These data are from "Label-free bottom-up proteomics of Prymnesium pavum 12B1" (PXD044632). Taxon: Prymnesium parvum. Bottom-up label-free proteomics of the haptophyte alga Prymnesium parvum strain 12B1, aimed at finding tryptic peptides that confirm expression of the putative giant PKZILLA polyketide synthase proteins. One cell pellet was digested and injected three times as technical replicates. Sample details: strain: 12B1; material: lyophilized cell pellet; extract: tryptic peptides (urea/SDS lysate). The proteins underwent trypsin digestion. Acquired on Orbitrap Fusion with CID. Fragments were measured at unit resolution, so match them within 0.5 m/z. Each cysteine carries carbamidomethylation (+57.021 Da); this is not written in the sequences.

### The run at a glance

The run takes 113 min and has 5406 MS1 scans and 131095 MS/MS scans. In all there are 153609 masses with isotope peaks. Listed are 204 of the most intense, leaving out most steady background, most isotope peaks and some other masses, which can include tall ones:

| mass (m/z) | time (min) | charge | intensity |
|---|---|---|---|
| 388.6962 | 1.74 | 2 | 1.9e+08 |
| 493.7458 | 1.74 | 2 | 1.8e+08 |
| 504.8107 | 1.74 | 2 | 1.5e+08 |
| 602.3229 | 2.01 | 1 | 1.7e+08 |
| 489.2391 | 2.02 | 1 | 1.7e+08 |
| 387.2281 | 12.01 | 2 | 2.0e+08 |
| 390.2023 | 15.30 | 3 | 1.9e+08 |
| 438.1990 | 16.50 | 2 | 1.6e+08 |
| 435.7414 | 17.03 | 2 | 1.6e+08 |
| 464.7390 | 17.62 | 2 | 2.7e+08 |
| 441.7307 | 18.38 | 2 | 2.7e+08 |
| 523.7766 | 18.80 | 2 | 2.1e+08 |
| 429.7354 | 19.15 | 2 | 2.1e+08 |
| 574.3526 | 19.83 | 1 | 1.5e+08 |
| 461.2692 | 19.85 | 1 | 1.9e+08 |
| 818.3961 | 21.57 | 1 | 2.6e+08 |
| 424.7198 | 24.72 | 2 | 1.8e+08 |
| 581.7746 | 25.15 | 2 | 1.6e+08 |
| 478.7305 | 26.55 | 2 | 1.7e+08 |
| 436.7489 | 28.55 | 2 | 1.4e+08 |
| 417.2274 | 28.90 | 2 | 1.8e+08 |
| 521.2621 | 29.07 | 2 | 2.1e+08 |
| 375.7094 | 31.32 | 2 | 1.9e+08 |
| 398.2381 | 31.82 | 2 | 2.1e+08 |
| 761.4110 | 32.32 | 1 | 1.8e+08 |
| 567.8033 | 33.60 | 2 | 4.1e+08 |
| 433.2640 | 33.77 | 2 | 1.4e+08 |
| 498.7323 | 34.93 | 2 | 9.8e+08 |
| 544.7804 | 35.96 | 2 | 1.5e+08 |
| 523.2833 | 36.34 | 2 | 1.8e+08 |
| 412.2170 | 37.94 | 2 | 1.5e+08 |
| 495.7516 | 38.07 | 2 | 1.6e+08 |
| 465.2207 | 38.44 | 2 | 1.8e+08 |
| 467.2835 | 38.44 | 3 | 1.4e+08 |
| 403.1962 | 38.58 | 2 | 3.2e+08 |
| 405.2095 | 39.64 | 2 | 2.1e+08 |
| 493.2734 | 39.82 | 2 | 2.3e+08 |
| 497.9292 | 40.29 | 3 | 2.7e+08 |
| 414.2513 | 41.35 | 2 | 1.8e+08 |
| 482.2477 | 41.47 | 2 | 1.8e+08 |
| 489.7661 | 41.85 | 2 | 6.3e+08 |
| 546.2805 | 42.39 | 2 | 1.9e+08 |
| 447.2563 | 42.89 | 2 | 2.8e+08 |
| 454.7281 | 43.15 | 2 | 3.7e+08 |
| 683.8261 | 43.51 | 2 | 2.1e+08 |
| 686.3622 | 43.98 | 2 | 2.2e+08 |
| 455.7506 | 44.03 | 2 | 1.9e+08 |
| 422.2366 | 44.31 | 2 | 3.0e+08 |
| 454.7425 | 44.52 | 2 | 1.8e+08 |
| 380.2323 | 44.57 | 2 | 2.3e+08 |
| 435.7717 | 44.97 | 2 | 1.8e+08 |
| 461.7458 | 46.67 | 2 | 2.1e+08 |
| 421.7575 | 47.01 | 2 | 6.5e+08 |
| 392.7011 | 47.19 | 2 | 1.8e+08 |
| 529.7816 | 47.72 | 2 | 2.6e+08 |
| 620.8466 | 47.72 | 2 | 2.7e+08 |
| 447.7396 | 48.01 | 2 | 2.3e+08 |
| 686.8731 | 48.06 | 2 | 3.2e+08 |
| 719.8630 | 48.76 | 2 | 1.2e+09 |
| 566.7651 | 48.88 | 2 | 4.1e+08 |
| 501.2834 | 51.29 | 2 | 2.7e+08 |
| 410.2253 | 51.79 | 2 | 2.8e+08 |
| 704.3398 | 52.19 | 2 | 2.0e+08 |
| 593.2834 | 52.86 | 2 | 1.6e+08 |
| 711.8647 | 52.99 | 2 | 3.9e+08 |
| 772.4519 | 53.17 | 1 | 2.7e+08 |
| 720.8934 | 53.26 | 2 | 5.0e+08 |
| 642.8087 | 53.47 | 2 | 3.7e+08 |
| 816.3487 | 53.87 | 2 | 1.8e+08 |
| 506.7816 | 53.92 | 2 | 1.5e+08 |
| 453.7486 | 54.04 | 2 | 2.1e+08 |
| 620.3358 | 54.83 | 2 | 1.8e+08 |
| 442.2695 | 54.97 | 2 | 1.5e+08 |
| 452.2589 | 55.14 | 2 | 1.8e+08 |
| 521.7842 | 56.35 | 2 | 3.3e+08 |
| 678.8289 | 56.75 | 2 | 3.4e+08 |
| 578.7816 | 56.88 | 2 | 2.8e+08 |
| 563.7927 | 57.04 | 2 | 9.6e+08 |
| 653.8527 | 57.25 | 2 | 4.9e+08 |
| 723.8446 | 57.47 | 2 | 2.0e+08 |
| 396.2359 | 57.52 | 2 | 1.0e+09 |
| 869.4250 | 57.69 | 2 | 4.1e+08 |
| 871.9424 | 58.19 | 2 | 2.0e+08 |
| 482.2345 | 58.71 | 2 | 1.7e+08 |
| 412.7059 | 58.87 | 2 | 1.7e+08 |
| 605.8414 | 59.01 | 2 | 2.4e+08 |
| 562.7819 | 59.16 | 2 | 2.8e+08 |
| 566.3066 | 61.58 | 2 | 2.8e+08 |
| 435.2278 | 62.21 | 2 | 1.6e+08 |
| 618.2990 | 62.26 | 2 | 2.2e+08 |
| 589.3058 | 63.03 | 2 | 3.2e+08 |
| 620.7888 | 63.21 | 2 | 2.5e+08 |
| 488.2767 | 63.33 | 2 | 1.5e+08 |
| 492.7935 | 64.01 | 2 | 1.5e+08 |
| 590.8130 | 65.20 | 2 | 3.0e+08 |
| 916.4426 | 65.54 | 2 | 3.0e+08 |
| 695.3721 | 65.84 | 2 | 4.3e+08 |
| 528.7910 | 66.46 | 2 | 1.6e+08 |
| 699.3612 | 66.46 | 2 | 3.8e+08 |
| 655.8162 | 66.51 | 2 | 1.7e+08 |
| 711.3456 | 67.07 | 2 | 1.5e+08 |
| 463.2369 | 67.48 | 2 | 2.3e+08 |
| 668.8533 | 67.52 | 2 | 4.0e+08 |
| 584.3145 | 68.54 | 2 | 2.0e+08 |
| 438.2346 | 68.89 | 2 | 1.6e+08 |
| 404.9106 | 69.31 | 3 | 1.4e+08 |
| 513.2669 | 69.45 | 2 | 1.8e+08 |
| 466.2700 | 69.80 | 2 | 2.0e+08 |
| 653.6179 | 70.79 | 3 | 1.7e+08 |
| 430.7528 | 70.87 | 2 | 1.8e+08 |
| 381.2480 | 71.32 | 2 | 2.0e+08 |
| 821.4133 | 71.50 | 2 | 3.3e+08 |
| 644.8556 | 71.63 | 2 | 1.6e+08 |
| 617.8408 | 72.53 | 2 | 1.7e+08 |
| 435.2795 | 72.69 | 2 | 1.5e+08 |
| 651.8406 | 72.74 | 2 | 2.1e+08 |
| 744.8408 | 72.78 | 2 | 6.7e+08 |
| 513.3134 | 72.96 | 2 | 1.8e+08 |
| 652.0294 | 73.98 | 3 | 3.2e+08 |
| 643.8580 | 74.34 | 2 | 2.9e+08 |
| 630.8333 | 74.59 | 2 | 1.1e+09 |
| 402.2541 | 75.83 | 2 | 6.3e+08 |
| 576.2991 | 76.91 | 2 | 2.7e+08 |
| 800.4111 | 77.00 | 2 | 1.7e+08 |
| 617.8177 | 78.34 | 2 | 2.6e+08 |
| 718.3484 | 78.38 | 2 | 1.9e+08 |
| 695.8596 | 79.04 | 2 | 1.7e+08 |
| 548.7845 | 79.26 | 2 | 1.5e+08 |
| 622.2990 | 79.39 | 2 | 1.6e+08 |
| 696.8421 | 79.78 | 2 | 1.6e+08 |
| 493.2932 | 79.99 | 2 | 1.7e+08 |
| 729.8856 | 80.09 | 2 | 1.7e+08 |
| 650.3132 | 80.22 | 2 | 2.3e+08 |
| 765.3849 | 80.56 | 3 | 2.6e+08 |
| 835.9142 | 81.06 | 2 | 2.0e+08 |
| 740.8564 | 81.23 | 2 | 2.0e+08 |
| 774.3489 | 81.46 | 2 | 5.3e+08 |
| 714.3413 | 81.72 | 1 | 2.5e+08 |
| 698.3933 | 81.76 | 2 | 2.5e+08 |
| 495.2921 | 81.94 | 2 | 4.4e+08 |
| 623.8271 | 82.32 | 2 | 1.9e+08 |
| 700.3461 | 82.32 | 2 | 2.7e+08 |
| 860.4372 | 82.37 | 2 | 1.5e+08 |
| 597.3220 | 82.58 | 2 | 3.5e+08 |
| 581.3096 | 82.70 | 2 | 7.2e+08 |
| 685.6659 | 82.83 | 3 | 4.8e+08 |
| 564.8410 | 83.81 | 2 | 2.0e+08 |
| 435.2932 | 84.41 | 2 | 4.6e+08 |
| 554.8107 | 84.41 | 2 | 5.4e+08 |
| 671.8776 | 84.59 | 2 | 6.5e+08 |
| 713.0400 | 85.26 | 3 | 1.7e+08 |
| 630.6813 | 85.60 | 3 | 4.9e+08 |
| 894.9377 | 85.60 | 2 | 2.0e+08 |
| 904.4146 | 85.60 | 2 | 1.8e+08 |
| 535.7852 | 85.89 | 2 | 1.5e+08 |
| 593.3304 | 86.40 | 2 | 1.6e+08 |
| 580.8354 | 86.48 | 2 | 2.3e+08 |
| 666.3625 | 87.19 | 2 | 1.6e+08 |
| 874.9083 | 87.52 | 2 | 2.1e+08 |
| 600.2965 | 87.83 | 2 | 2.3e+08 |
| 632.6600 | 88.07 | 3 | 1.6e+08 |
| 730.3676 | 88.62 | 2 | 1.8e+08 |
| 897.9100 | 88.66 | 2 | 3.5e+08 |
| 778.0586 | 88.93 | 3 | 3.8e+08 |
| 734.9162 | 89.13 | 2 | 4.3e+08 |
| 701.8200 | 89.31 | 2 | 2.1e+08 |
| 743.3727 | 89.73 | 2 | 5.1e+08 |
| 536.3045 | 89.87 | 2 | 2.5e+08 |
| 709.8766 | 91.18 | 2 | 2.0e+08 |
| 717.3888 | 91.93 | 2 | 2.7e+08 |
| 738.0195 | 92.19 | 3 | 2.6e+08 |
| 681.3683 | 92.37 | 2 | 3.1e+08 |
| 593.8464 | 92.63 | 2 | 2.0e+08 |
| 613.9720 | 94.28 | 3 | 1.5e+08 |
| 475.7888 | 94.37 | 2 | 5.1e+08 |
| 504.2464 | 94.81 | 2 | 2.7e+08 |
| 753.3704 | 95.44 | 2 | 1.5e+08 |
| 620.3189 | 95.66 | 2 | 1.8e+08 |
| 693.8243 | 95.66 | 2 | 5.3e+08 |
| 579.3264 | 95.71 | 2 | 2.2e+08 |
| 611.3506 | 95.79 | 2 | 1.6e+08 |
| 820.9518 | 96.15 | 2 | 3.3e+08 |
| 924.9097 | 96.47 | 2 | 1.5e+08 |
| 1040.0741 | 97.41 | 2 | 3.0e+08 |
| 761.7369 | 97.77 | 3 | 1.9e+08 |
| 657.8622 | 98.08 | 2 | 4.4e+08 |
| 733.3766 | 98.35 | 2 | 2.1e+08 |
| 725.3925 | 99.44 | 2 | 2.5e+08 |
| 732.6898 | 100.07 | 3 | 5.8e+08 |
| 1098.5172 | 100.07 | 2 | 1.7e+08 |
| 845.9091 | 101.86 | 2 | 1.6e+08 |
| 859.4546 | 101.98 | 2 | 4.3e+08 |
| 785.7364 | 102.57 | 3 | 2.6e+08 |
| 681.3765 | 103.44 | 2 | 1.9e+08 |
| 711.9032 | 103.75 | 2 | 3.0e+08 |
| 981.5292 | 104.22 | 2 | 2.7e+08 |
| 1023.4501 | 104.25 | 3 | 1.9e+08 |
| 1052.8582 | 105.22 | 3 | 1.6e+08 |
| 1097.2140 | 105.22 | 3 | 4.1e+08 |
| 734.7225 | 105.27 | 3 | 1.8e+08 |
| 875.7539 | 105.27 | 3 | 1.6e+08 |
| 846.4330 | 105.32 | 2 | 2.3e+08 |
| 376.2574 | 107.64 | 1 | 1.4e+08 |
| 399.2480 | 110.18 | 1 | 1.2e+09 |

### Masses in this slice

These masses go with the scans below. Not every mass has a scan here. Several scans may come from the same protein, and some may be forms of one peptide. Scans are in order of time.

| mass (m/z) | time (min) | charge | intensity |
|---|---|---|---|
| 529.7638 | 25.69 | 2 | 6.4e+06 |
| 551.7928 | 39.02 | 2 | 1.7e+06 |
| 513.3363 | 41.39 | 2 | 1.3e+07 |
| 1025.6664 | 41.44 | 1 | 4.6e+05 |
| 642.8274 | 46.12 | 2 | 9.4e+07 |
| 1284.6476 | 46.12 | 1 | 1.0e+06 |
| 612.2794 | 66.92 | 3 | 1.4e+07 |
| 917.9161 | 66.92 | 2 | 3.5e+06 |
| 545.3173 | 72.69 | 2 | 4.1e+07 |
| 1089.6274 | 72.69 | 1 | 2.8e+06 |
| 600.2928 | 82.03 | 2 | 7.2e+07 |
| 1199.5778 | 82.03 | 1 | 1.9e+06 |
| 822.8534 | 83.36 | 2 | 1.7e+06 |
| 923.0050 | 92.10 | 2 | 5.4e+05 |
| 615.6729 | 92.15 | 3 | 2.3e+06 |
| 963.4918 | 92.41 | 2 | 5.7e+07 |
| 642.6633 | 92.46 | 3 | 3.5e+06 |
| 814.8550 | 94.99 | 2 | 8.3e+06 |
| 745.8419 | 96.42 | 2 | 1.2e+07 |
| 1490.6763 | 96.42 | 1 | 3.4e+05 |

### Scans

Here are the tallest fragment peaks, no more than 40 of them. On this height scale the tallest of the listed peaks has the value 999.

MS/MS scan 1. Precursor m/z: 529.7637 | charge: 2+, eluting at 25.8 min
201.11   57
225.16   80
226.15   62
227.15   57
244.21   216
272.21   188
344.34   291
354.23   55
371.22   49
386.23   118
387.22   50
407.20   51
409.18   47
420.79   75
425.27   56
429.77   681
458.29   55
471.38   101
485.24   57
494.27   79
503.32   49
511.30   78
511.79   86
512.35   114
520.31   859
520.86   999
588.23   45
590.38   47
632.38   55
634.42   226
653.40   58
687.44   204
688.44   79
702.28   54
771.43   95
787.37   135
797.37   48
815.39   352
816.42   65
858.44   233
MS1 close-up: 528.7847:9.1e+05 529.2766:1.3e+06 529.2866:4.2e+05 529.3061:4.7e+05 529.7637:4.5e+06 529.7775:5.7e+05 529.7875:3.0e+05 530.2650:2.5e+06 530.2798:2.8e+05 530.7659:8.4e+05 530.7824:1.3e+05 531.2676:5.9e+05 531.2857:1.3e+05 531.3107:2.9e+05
Possible identities:
1. AESHYNLPK	very high, 99%
Marked peaks: y2 +PK at 244.21, y4 +NL at 471.38, y5 +Y at 634.42, y6 +H at 771.43, y6(2+) at 386.23, y7 +S at 858.44, y7(2+) at 429.77, y8(2+) +E at 494.27, b2 +AE at 201.11, b4 +SH at 425.27, b5 +Y at 588.23, b6 +N at 702.28, b7 +L at 815.39, b4-H2O at 407.20, b7-H2O at 797.37, a7 at 787.37, prec-H2O(2+) at 520.86, b7+i at 816.42

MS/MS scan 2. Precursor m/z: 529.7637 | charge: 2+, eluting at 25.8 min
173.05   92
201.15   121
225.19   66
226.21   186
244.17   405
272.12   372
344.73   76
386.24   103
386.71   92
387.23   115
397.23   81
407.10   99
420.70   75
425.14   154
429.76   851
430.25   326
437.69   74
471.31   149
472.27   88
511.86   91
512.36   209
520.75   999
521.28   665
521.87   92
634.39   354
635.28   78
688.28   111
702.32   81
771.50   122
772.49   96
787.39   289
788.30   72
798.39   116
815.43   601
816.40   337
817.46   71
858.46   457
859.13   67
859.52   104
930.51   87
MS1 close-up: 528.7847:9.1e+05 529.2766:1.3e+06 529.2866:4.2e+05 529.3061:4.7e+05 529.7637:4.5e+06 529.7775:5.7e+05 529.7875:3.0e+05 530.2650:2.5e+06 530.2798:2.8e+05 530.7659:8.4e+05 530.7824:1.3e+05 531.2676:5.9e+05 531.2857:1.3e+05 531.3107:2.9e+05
The same precursor as scan 1 and at about the same time. The peaks in common include scan 1's b7, y2, y4, y5, y6, y6(2+), y7 and y7(2+).
Possible identities:
1. AESHYNLPK	very high, 99%
Marked peaks: y2 +PK at 244.17, y4 +NL at 471.31, y5 +Y at 634.39, y6 +H at 771.50, y6(2+) at 386.24, y7 +S at 858.46, y7(2+) at 429.76, b2 +AE at 201.15, b4 +SH at 425.14, b6 +YN at 702.32, b7 +L at 815.43, y2-H2O at 226.21, y7-H2O(2+) at 420.70, b4-H2O at 407.10, b7-NH3 at 798.39, a2 at 173.05, a4 at 397.23, a7 at 787.39, prec-H2O(2+) at 520.75, y5+i at 635.28, b7+i at 816.40

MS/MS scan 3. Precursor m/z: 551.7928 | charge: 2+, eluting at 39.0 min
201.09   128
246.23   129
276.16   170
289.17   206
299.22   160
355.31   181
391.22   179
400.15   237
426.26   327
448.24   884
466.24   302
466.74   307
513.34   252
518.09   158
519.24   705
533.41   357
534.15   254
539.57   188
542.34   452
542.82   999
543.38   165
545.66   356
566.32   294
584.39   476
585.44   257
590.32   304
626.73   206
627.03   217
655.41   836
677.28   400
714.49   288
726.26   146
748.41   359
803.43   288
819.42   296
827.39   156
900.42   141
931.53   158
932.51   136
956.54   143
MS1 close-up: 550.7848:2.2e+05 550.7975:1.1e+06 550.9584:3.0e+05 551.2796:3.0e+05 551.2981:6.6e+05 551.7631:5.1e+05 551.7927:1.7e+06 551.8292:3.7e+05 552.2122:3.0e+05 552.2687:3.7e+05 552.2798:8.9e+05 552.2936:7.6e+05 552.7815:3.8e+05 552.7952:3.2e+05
Possible identities:
1. GIIAASAAGDTR	very high, 99%
Marked peaks: y2 +TR at 276.16, y3 +D at 391.22, y4 +G at 448.24, y5 +A at 519.24, y6 +A at 590.32, y7 +S at 677.28, y8 +A at 748.41, y9 +A at 819.42, y10 +I at 932.51, y10(2+) at 466.74, b4 at 355.31, b5 +A at 426.26, b6 +S at 513.34, b7 +A at 584.39, b8 +A at 655.41, b10 +GD at 827.39, b7-H2O at 566.32, prec-H2O(2+) at 542.82

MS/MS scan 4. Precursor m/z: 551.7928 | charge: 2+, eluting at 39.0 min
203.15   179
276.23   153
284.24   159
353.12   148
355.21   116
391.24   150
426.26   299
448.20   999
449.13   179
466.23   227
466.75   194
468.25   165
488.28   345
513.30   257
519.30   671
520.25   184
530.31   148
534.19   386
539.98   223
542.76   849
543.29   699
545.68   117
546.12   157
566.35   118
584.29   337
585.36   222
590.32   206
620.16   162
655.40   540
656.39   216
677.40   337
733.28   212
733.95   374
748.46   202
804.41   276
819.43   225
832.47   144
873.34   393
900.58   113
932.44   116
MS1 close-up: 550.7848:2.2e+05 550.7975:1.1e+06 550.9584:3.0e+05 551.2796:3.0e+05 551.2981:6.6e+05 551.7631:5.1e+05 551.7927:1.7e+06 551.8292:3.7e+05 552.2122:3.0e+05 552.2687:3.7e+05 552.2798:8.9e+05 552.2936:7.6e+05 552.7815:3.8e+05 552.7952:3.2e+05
Same precursor as scan 3 and at about the same time. The peaks in common include that scan's y4, y5, y6, y7, y8, y9, y10 and y10(2+).
Possible identities:
1. GIIAASAAGDTR	very high, 99%
Marked peaks: y2 +TR at 276.23, y3 +D at 391.24, y4 +G at 448.20, y5 +A at 519.30, y6 +A at 590.32, y7 +S at 677.40, y8 +A at 748.46, y9 +A at 819.43, y10 +I at 932.44, y10(2+) at 466.75, b3 +GII at 284.24, b4 +A at 355.21, b5 +A at 426.26, b6 +S at 513.30, b7 +A at 584.29, b8 +A at 655.40, b7-H2O at 566.35, prec-H2O(2+) at 542.76, y4+i at 449.13, y5+i at 520.25, b8+i at 656.39

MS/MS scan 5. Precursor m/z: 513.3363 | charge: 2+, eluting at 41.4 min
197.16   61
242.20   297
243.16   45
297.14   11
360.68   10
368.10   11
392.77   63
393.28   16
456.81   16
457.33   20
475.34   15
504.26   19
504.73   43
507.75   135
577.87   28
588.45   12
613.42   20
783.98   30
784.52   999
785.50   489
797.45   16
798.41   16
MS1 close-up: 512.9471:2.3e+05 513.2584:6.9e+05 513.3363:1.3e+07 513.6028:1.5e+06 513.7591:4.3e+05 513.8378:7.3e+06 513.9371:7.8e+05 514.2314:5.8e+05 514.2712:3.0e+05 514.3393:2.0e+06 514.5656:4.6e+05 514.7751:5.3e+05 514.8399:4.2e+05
Possible identities:
1. IKPVITINK	very high, 99%
Marked peaks: y7 at 784.52, y7(2+) at 392.77, b2 +IK at 242.20, y4-H2O at 457.33, y7+i at 785.50

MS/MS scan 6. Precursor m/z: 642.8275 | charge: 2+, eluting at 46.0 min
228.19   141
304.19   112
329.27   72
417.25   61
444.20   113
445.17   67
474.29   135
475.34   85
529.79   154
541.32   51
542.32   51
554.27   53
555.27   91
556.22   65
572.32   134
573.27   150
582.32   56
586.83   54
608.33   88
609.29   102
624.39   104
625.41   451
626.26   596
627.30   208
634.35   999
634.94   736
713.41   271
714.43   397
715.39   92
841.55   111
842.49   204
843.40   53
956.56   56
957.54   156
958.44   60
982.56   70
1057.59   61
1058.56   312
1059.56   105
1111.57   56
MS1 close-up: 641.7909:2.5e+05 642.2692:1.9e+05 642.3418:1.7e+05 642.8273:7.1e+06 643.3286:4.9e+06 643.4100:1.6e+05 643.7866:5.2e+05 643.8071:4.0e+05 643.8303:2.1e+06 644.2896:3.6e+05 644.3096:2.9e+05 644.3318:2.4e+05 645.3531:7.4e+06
Possible identities:
1. LNTDQAPAGLER	very high, 99%
Marked peaks: y2 +ER at 304.19, y3 +L at 417.25, y4 +G at 474.29, y7 +APA at 713.41, y8 +Q at 841.55, y9 +D at 956.56, y10 +T at 1057.59, b2 +LN at 228.19, b3 +T at 329.27, b4 +D at 444.20, b5 +Q at 572.32, y6-H2O at 624.39, b5-H2O at 554.27, b5-NH3 at 555.27, b6-NH3 at 626.26, b6-H2O or y6-NH3 at 625.41, b6-NH3+i at 627.30

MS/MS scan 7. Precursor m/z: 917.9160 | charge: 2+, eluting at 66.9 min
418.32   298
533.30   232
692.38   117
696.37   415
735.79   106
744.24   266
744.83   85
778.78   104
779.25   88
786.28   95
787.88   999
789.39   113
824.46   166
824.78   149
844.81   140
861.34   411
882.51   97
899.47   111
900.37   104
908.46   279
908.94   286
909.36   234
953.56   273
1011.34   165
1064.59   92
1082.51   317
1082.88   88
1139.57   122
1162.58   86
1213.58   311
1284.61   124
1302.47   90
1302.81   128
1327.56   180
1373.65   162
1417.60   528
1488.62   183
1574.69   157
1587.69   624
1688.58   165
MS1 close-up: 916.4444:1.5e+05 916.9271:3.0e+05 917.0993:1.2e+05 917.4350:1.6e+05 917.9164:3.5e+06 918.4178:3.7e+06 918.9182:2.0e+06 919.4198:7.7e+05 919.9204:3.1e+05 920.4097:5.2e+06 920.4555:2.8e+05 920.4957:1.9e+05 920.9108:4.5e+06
Possible identities:
1. IFSNCMEEKYDAVTK	very high, 99%
Marked peaks: y4 at 418.32, y5 +D at 533.30, y6 +Y at 696.37, y7 +K at 824.46, y8 +E at 953.56, y9 +E at 1082.51, y10 +M at 1213.58, y11 +C at 1373.65, y12(2+) +N at 744.24, y13 +S at 1574.69, y13(2+) at 787.88, y14(2+) +F at 861.34, b8 at 1011.34, b9 +K at 1139.57, b10 +Y at 1302.47, b11 +D at 1417.60, b12 +A at 1488.62, b13 +V at 1587.69, y9-H2O at 1064.59, b10-H2O at 1284.61, prec-H2O(2+) at 908.94

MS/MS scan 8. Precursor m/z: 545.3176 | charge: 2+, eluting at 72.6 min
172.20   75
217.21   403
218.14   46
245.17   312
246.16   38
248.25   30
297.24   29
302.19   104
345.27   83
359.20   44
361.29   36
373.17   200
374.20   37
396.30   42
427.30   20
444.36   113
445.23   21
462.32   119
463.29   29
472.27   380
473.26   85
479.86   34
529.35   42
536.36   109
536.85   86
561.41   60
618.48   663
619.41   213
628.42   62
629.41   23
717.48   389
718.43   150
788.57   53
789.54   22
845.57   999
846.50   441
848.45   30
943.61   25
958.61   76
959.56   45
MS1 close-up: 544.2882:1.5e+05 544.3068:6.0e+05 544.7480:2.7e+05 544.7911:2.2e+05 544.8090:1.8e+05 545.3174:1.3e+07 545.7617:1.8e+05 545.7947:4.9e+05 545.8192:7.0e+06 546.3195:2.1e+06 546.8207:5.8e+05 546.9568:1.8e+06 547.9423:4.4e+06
Possible identities:
1. MLGAVGVTLTK	very high, 99%
Marked peaks: y2 +TK at 248.25, y3 +L at 361.29, y4 +T at 462.32, y5 +V at 561.41, y6 +G at 618.48, y7 +V at 717.48, y7(2+) at 359.20, y8 +A at 788.57, y9 +G at 845.57, y10 +L at 958.61, y10(2+) at 479.86, b2 +ML at 245.17, b3 +G at 302.19, b4 +A at 373.17, b5 +V at 472.27, b6 +G at 529.35, b7 +V at 628.42, b10 +TLT at 943.61, y4-H2O at 444.36, a2 at 217.21, a4 at 345.27, prec-H2O(2+) at 536.36, b4+i at 374.20, y4+i at 463.29, b5+i at 473.26, y6+i at 619.41, b7+i at 629.41, y7+i at 718.43, y8+i at 789.54, y9+i at 846.50, y10+i at 959.56

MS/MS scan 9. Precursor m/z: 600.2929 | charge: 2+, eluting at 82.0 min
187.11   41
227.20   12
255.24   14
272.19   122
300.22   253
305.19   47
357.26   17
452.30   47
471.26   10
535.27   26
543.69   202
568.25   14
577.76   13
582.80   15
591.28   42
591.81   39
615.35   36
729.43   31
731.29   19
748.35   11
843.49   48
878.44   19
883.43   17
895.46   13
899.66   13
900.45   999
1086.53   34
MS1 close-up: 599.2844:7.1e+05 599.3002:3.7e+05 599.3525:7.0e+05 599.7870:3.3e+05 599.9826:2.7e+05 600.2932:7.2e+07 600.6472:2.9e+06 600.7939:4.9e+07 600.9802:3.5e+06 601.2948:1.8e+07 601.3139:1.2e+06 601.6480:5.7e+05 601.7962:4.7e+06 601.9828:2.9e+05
Possible identities:
1. LWGNNYFSAK	very high, 99%
Marked peaks: y3 +SAK at 305.19, y4 +F at 452.30, y5 +Y at 615.35, y6 +N at 729.43, y7 +N at 843.49, y8 +G at 900.45, y9 +W at 1086.53, y9(2+) at 543.69, b2 +LW at 300.22, b3 +G at 357.26, b4 +N at 471.26, b6 +NY at 748.35, b7 +F at 895.46, b5-NH3 at 568.25, b7-NH3 at 878.44, a2 at 272.19, prec-H2O(2+) at 591.28

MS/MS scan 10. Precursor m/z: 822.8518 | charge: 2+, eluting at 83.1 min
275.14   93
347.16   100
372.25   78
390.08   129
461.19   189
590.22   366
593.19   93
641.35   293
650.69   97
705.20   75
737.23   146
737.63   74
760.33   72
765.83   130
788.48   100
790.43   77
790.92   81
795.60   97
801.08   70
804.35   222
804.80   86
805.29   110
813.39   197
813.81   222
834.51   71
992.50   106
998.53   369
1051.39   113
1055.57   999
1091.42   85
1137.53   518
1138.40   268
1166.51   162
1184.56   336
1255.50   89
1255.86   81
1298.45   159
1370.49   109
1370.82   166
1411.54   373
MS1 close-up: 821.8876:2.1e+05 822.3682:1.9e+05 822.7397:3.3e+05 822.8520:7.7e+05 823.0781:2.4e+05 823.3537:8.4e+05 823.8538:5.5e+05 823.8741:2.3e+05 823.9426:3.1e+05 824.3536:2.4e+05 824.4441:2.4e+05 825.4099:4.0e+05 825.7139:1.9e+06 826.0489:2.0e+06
Possible identities:
1. NCDAEGPLM(ox)MYISK	high, 95%
Marked peaks: y3 +ISK at 347.16, y5 +MY at 641.35, y6 +M(ox) at 788.48, y8 +PL at 998.53, y9 +G at 1055.57, y10 +E at 1184.56, y11 +A at 1255.50, y12 +D at 1370.82, y13(2+) +C at 765.83, b2 +NC at 275.14, b3 +D at 390.08, b4 +A at 461.19, b5 +E at 590.22, b11 at 1298.45, b12 +I at 1411.54, y10-H2O at 1166.51, b3-H2O at 372.25, prec-H2O(2+) at 813.81

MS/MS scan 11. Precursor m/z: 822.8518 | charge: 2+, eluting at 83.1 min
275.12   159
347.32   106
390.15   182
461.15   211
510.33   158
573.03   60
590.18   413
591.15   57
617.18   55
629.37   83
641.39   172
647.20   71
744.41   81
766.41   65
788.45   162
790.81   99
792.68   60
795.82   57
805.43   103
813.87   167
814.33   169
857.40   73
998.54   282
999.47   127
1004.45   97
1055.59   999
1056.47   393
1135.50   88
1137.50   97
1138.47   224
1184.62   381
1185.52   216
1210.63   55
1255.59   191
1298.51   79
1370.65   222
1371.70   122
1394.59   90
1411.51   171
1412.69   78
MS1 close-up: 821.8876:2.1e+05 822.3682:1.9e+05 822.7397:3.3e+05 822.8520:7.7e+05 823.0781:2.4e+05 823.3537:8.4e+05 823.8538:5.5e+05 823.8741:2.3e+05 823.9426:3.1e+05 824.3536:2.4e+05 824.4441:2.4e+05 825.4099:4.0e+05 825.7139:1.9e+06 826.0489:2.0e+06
The same precursor as scan 10 and at about the same time. The peaks in common include scan 10's y3, y5, y6, y8, y9, y10, y11 and y12.
Possible identities:
1. NCDAEGPLM(ox)MYISK	very high, 98%
Marked peaks: y3 +ISK at 347.32, y4 +Y at 510.33, y5 +M at 641.39, y6 +M(ox) at 788.45, y8 +PL at 998.54, y9 +G at 1055.59, y10 +E at 1184.62, y11 +A at 1255.59, y12 +D at 1370.65, b2 +NC at 275.12, b3 +D at 390.15, b4 +A at 461.15, b5 +E at 590.18, b6 +G at 647.20, b7 +P at 744.41, b8 +L at 857.40, b9 +M(ox) at 1004.45, b10 +M at 1135.50, b11 +Y at 1298.51, b12 +I at 1411.51, b6-H2O at 629.37, b12-NH3 at 1394.59, prec-H2O(2+) at 813.87, b5+i at 591.15, y8+i at 999.47, y9+i at 1056.47, y10+i at 1185.52, y12+i at 1371.70, b12+i at 1412.69

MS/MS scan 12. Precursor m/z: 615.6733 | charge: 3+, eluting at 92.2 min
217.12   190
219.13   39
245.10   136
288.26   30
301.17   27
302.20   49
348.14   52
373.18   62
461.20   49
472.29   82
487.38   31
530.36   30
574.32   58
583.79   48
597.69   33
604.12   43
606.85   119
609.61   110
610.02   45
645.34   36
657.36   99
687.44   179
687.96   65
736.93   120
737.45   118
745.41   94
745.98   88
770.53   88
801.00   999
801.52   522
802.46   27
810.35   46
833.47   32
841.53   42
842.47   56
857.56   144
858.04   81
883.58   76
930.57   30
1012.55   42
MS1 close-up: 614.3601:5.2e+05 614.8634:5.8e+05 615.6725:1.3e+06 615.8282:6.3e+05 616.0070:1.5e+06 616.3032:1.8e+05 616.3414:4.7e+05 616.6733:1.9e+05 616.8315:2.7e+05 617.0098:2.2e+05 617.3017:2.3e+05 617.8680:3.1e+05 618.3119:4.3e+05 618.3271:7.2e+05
Compared with scan 8, this peptide measures about 755.38 Da heavier. Recurring here: scan 8's b2, b3, b4 and b5. Moved by the same mass, divided by the ion's charge: that scan's y7(2+) to 736.93 (y13(2+) here), y10(2+) to 857.56 (y16(2+) here).
Possible identities:
1. MLGAVGVTLTKEDLELR	very high, 99%
Marked peaks: y2 +LR at 288.26, y4 +LE at 530.36, y5 +D at 645.34, y12(2+) at 687.44, y13(2+) +V at 736.93, y15(2+) +GA at 801.00, y16(2+) +L at 857.56, b2 +ML at 245.10, b3 +G at 302.20, b4 +A at 373.18, b5 +V at 472.29, b9 at 842.47, b15-H2O(2+) at 770.53, a2 at 217.12

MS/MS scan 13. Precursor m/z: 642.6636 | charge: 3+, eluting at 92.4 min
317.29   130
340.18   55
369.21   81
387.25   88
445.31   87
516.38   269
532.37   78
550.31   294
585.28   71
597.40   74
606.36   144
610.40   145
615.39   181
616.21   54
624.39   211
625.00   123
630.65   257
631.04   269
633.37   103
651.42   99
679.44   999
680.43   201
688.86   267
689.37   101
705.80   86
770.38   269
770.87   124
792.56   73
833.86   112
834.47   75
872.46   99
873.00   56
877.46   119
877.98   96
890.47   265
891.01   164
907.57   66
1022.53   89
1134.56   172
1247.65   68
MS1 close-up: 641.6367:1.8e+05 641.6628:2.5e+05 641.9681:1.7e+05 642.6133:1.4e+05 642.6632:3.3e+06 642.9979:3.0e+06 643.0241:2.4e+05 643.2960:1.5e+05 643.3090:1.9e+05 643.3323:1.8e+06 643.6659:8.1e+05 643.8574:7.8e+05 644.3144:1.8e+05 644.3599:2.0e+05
Possible identities:
1. ATTLYTGPVDDIYAQGIK	very high, 99%
Marked peaks: y3 +GIK at 317.29, y4 +Q at 445.31, y5 +A at 516.38, y6 +Y at 679.44, y6(2+) at 340.18, y7 +I at 792.56, y8 +D at 907.57, y9 +D at 1022.53, y13(2+) at 688.86, y14(2+) +Y at 770.38, y16(2+) +TL at 877.46, b4 at 387.25, b5 +Y at 550.31, b6 +T at 651.42, b11 at 1134.56, b12 +I at 1247.65, b12(2+) at 624.39, b13(2+) +Y at 705.80, b16(2+) +AQG at 833.86, b4-H2O at 369.21, b5-H2O at 532.37, b6-H2O at 633.37, b12-H2O(2+) at 615.39, b17(2+) or y8-NH3 at 890.47, y6+i at 680.43

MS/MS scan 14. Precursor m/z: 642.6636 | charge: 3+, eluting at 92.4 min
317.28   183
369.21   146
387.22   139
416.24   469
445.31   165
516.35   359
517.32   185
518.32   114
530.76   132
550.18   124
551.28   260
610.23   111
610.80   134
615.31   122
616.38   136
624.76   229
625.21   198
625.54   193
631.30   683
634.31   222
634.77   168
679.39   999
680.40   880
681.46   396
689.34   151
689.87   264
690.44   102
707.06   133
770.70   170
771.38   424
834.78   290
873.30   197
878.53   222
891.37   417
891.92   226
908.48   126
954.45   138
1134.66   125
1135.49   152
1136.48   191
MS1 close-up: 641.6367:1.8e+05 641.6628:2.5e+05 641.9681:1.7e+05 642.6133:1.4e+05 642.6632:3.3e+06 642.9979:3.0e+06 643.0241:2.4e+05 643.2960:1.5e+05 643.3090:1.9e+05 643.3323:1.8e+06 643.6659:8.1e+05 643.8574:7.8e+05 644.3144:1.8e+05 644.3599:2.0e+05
The same precursor as scan 13 and at about the same time. Recurring here: that scan's b11, b12(2+), y3, y4, y5, y6, y13(2+) and y14(2+).
Possible identities:
1. ATTLYTGPVDDIYAQGIK	high, 90%
Marked peaks: y3 +GIK at 317.28, y4 +Q at 445.31, y5 +A at 516.35, y6 +Y at 679.39, y11(2+) at 610.23, y13(2+) +TG at 689.34, y14(2+) +Y at 770.70, b4 at 387.22, b5 +Y at 550.18, b11 at 1134.66, b12(2+) +I at 624.76, b4-H2O at 369.21, b12-H2O(2+) at 615.31

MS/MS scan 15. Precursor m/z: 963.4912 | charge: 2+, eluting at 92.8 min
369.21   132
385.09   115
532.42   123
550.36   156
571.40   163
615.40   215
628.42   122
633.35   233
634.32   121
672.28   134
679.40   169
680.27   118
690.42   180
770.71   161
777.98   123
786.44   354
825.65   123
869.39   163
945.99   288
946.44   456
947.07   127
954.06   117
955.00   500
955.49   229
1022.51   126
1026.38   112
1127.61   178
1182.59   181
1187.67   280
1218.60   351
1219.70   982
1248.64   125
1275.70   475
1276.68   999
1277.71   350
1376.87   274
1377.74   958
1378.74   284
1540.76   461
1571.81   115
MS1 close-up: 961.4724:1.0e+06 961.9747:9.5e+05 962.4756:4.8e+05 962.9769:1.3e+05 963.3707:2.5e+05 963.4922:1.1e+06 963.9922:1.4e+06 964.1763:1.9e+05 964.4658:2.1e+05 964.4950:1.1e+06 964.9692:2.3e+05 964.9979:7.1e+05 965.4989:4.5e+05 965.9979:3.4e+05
The same neutral mass as scan 13, in a different charge state and at about the same time. The peaks in common include that scan's b5, y6, y9 and y14(2+).
Possible identities:
1. ATTLYTGPVDDIYAQGIK	high, 90%
Marked peaks: y6 at 679.40, y9 +DDI at 1022.51, y11 +PV at 1218.60, y12 +G at 1275.70, y13 +T at 1376.87, y14(2+) +Y at 770.71, b5 at 550.36, b4-H2O at 369.21, b5-H2O at 532.42, b6-H2O at 633.35, b7-H2O at 690.42, a12 at 1219.70, b6-H2O+i at 634.32

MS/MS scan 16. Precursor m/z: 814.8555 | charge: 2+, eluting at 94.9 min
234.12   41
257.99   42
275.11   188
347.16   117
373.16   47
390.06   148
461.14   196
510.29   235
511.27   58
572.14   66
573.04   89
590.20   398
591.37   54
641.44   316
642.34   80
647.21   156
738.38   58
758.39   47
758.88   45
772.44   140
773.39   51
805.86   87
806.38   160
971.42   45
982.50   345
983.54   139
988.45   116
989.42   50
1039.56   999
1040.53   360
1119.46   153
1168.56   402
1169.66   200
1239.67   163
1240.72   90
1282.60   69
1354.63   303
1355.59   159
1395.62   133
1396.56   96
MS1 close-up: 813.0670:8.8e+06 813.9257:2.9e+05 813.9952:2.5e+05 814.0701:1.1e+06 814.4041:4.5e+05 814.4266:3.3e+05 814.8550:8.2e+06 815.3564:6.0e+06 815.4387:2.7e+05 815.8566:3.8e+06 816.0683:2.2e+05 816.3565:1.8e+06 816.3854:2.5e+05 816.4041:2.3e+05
Against scan 10, this peptide measures about 15.99 Da lighter. Shared peaks include that scan's b2, b3, b4, b5, y3 and y5. Shifted by that mass: that scan's b11 to 1282.60, b12 to 1395.62, y6 to 772.44, y8 to 982.50, y9 to 1039.56.
Possible identities:
1. NCDAEGPLMMYISK	very high, 99%
Marked peaks: y2 +SK at 234.12, y3 +I at 347.16, y4 +Y at 510.29, y5 +M at 641.44, y6 +M at 772.44, y8 +PL at 982.50, y9 +G at 1039.56, y10 +E at 1168.56, y11 +A at 1239.67, y12 +D at 1354.63, b2 +NC at 275.11, b3 +D at 390.06, b4 +A at 461.14, b5 +E at 590.20, b6 +G at 647.21, b9 +PLM at 988.45, b10 +M at 1119.46, b11 +Y at 1282.60, b12 +I at 1395.62, b2-NH3 at 257.99, b3-NH3 at 373.16, b5-H2O at 572.14, b5-NH3 at 573.04, b9-NH3 at 971.42, prec-H2O(2+) at 805.86, y4+i at 511.27, b5+i at 591.37, y5+i at 642.34, y6+i at 773.39, y8+i at 983.54, b9+i at 989.42, y9+i at 1040.53, y10+i at 1169.66, y11+i at 1240.72, y12+i at 1355.59, b12+i at 1396.56

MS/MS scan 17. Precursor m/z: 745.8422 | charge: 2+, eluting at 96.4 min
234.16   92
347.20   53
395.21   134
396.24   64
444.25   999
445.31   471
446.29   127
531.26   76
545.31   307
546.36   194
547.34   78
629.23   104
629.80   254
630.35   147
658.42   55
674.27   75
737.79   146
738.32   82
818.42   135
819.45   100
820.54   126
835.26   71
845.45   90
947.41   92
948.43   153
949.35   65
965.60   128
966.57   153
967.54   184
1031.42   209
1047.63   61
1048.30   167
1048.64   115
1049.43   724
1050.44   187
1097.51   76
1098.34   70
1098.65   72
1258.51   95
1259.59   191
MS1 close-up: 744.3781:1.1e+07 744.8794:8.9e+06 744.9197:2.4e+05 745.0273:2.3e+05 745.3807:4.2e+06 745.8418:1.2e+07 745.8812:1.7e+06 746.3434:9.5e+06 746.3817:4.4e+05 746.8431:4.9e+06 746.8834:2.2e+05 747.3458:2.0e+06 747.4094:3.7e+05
Possible identities:
1. AYCMFCLTPISK	very high, 98%
Marked peaks: y2 +SK at 234.16, y3 +I at 347.20, y4 +P at 444.25, y5 +T at 545.31, y6 +L at 658.42, y7 +C at 818.42, y8 +F at 965.60, b3 +AYC at 395.21, y8-H2O at 947.41, y8-NH3 at 948.43, prec-NH3(2+) at 737.79, y8-NH3+i at 949.35

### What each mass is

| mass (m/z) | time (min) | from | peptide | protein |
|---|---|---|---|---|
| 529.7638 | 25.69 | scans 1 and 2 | AESHYNLPK | Tr-type G domain-containing protein (A0AB34K9V7) |
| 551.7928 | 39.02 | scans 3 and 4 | GIIAASAAGDTR | Tr-type G domain-containing protein (A0AB34K9V7) |
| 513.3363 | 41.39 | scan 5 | IKPVITINK | Tr-type G domain-containing protein (A0AB34K9V7) |
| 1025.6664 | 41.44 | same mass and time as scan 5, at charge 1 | IKPVITINK | Tr-type G domain-containing protein (A0AB34K9V7) |
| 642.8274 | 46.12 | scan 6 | LNTDQAPAGLER | Tr-type G domain-containing protein (A0AB34K9V7) |
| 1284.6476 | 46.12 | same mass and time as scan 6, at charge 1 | LNTDQAPAGLER | Tr-type G domain-containing protein (A0AB34K9V7) |
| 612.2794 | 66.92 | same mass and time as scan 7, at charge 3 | IFSNCMEEKYDAVTK | Tr-type G domain-containing protein (A0AB34K9V7) |
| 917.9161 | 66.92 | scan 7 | IFSNCMEEKYDAVTK | Tr-type G domain-containing protein (A0AB34K9V7) |
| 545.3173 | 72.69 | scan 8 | MLGAVGVTLTK | Tr-type G domain-containing protein (A0AB34K9V7) |
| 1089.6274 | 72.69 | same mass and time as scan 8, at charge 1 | MLGAVGVTLTK | Tr-type G domain-containing protein (A0AB34K9V7) |
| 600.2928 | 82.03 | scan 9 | LWGNNYFSAK | Tr-type G domain-containing protein (A0AB34K9V7) |
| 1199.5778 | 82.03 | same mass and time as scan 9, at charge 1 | LWGNNYFSAK | Tr-type G domain-containing protein (A0AB34K9V7) |
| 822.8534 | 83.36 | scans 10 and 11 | NCDAEGPLM(ox)MYISK | Tr-type G domain-containing protein (A0AB34K9V7) |
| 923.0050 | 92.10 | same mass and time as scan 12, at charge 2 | MLGAVGVTLTKEDLELR | Tr-type G domain-containing protein (A0AB34K9V7) |
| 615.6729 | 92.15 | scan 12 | MLGAVGVTLTKEDLELR | Tr-type G domain-containing protein (A0AB34K9V7) |
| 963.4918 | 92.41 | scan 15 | ATTLYTGPVDDIYAQGIK | Tr-type G domain-containing protein (A0AB34K9V7) |
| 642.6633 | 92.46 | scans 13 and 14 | ATTLYTGPVDDIYAQGIK | Tr-type G domain-containing protein (A0AB34K9V7) |
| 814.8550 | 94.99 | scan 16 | NCDAEGPLMMYISK | Tr-type G domain-containing protein (A0AB34K9V7) |
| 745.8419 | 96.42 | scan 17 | AYCMFCLTPISK | Tr-type G domain-containing protein (A0AB34K9V7) |
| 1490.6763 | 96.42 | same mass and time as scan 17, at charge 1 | AYCMFCLTPISK | Tr-type G domain-containing protein (A0AB34K9V7) |

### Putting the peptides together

- Scans 1, 2, 3, 4, 5, 6, 7, 8, 9, 10, 11, 12, 13, 14, 15, 16 and 17: 11 peptides of Tr-type G domain-containing protein (AB1Y20_000861, A0AB34K9V7). These scans cover residues 55-66, 92-100, 160-168, 253-262, 268-323 and 361-392 of its 861 residues.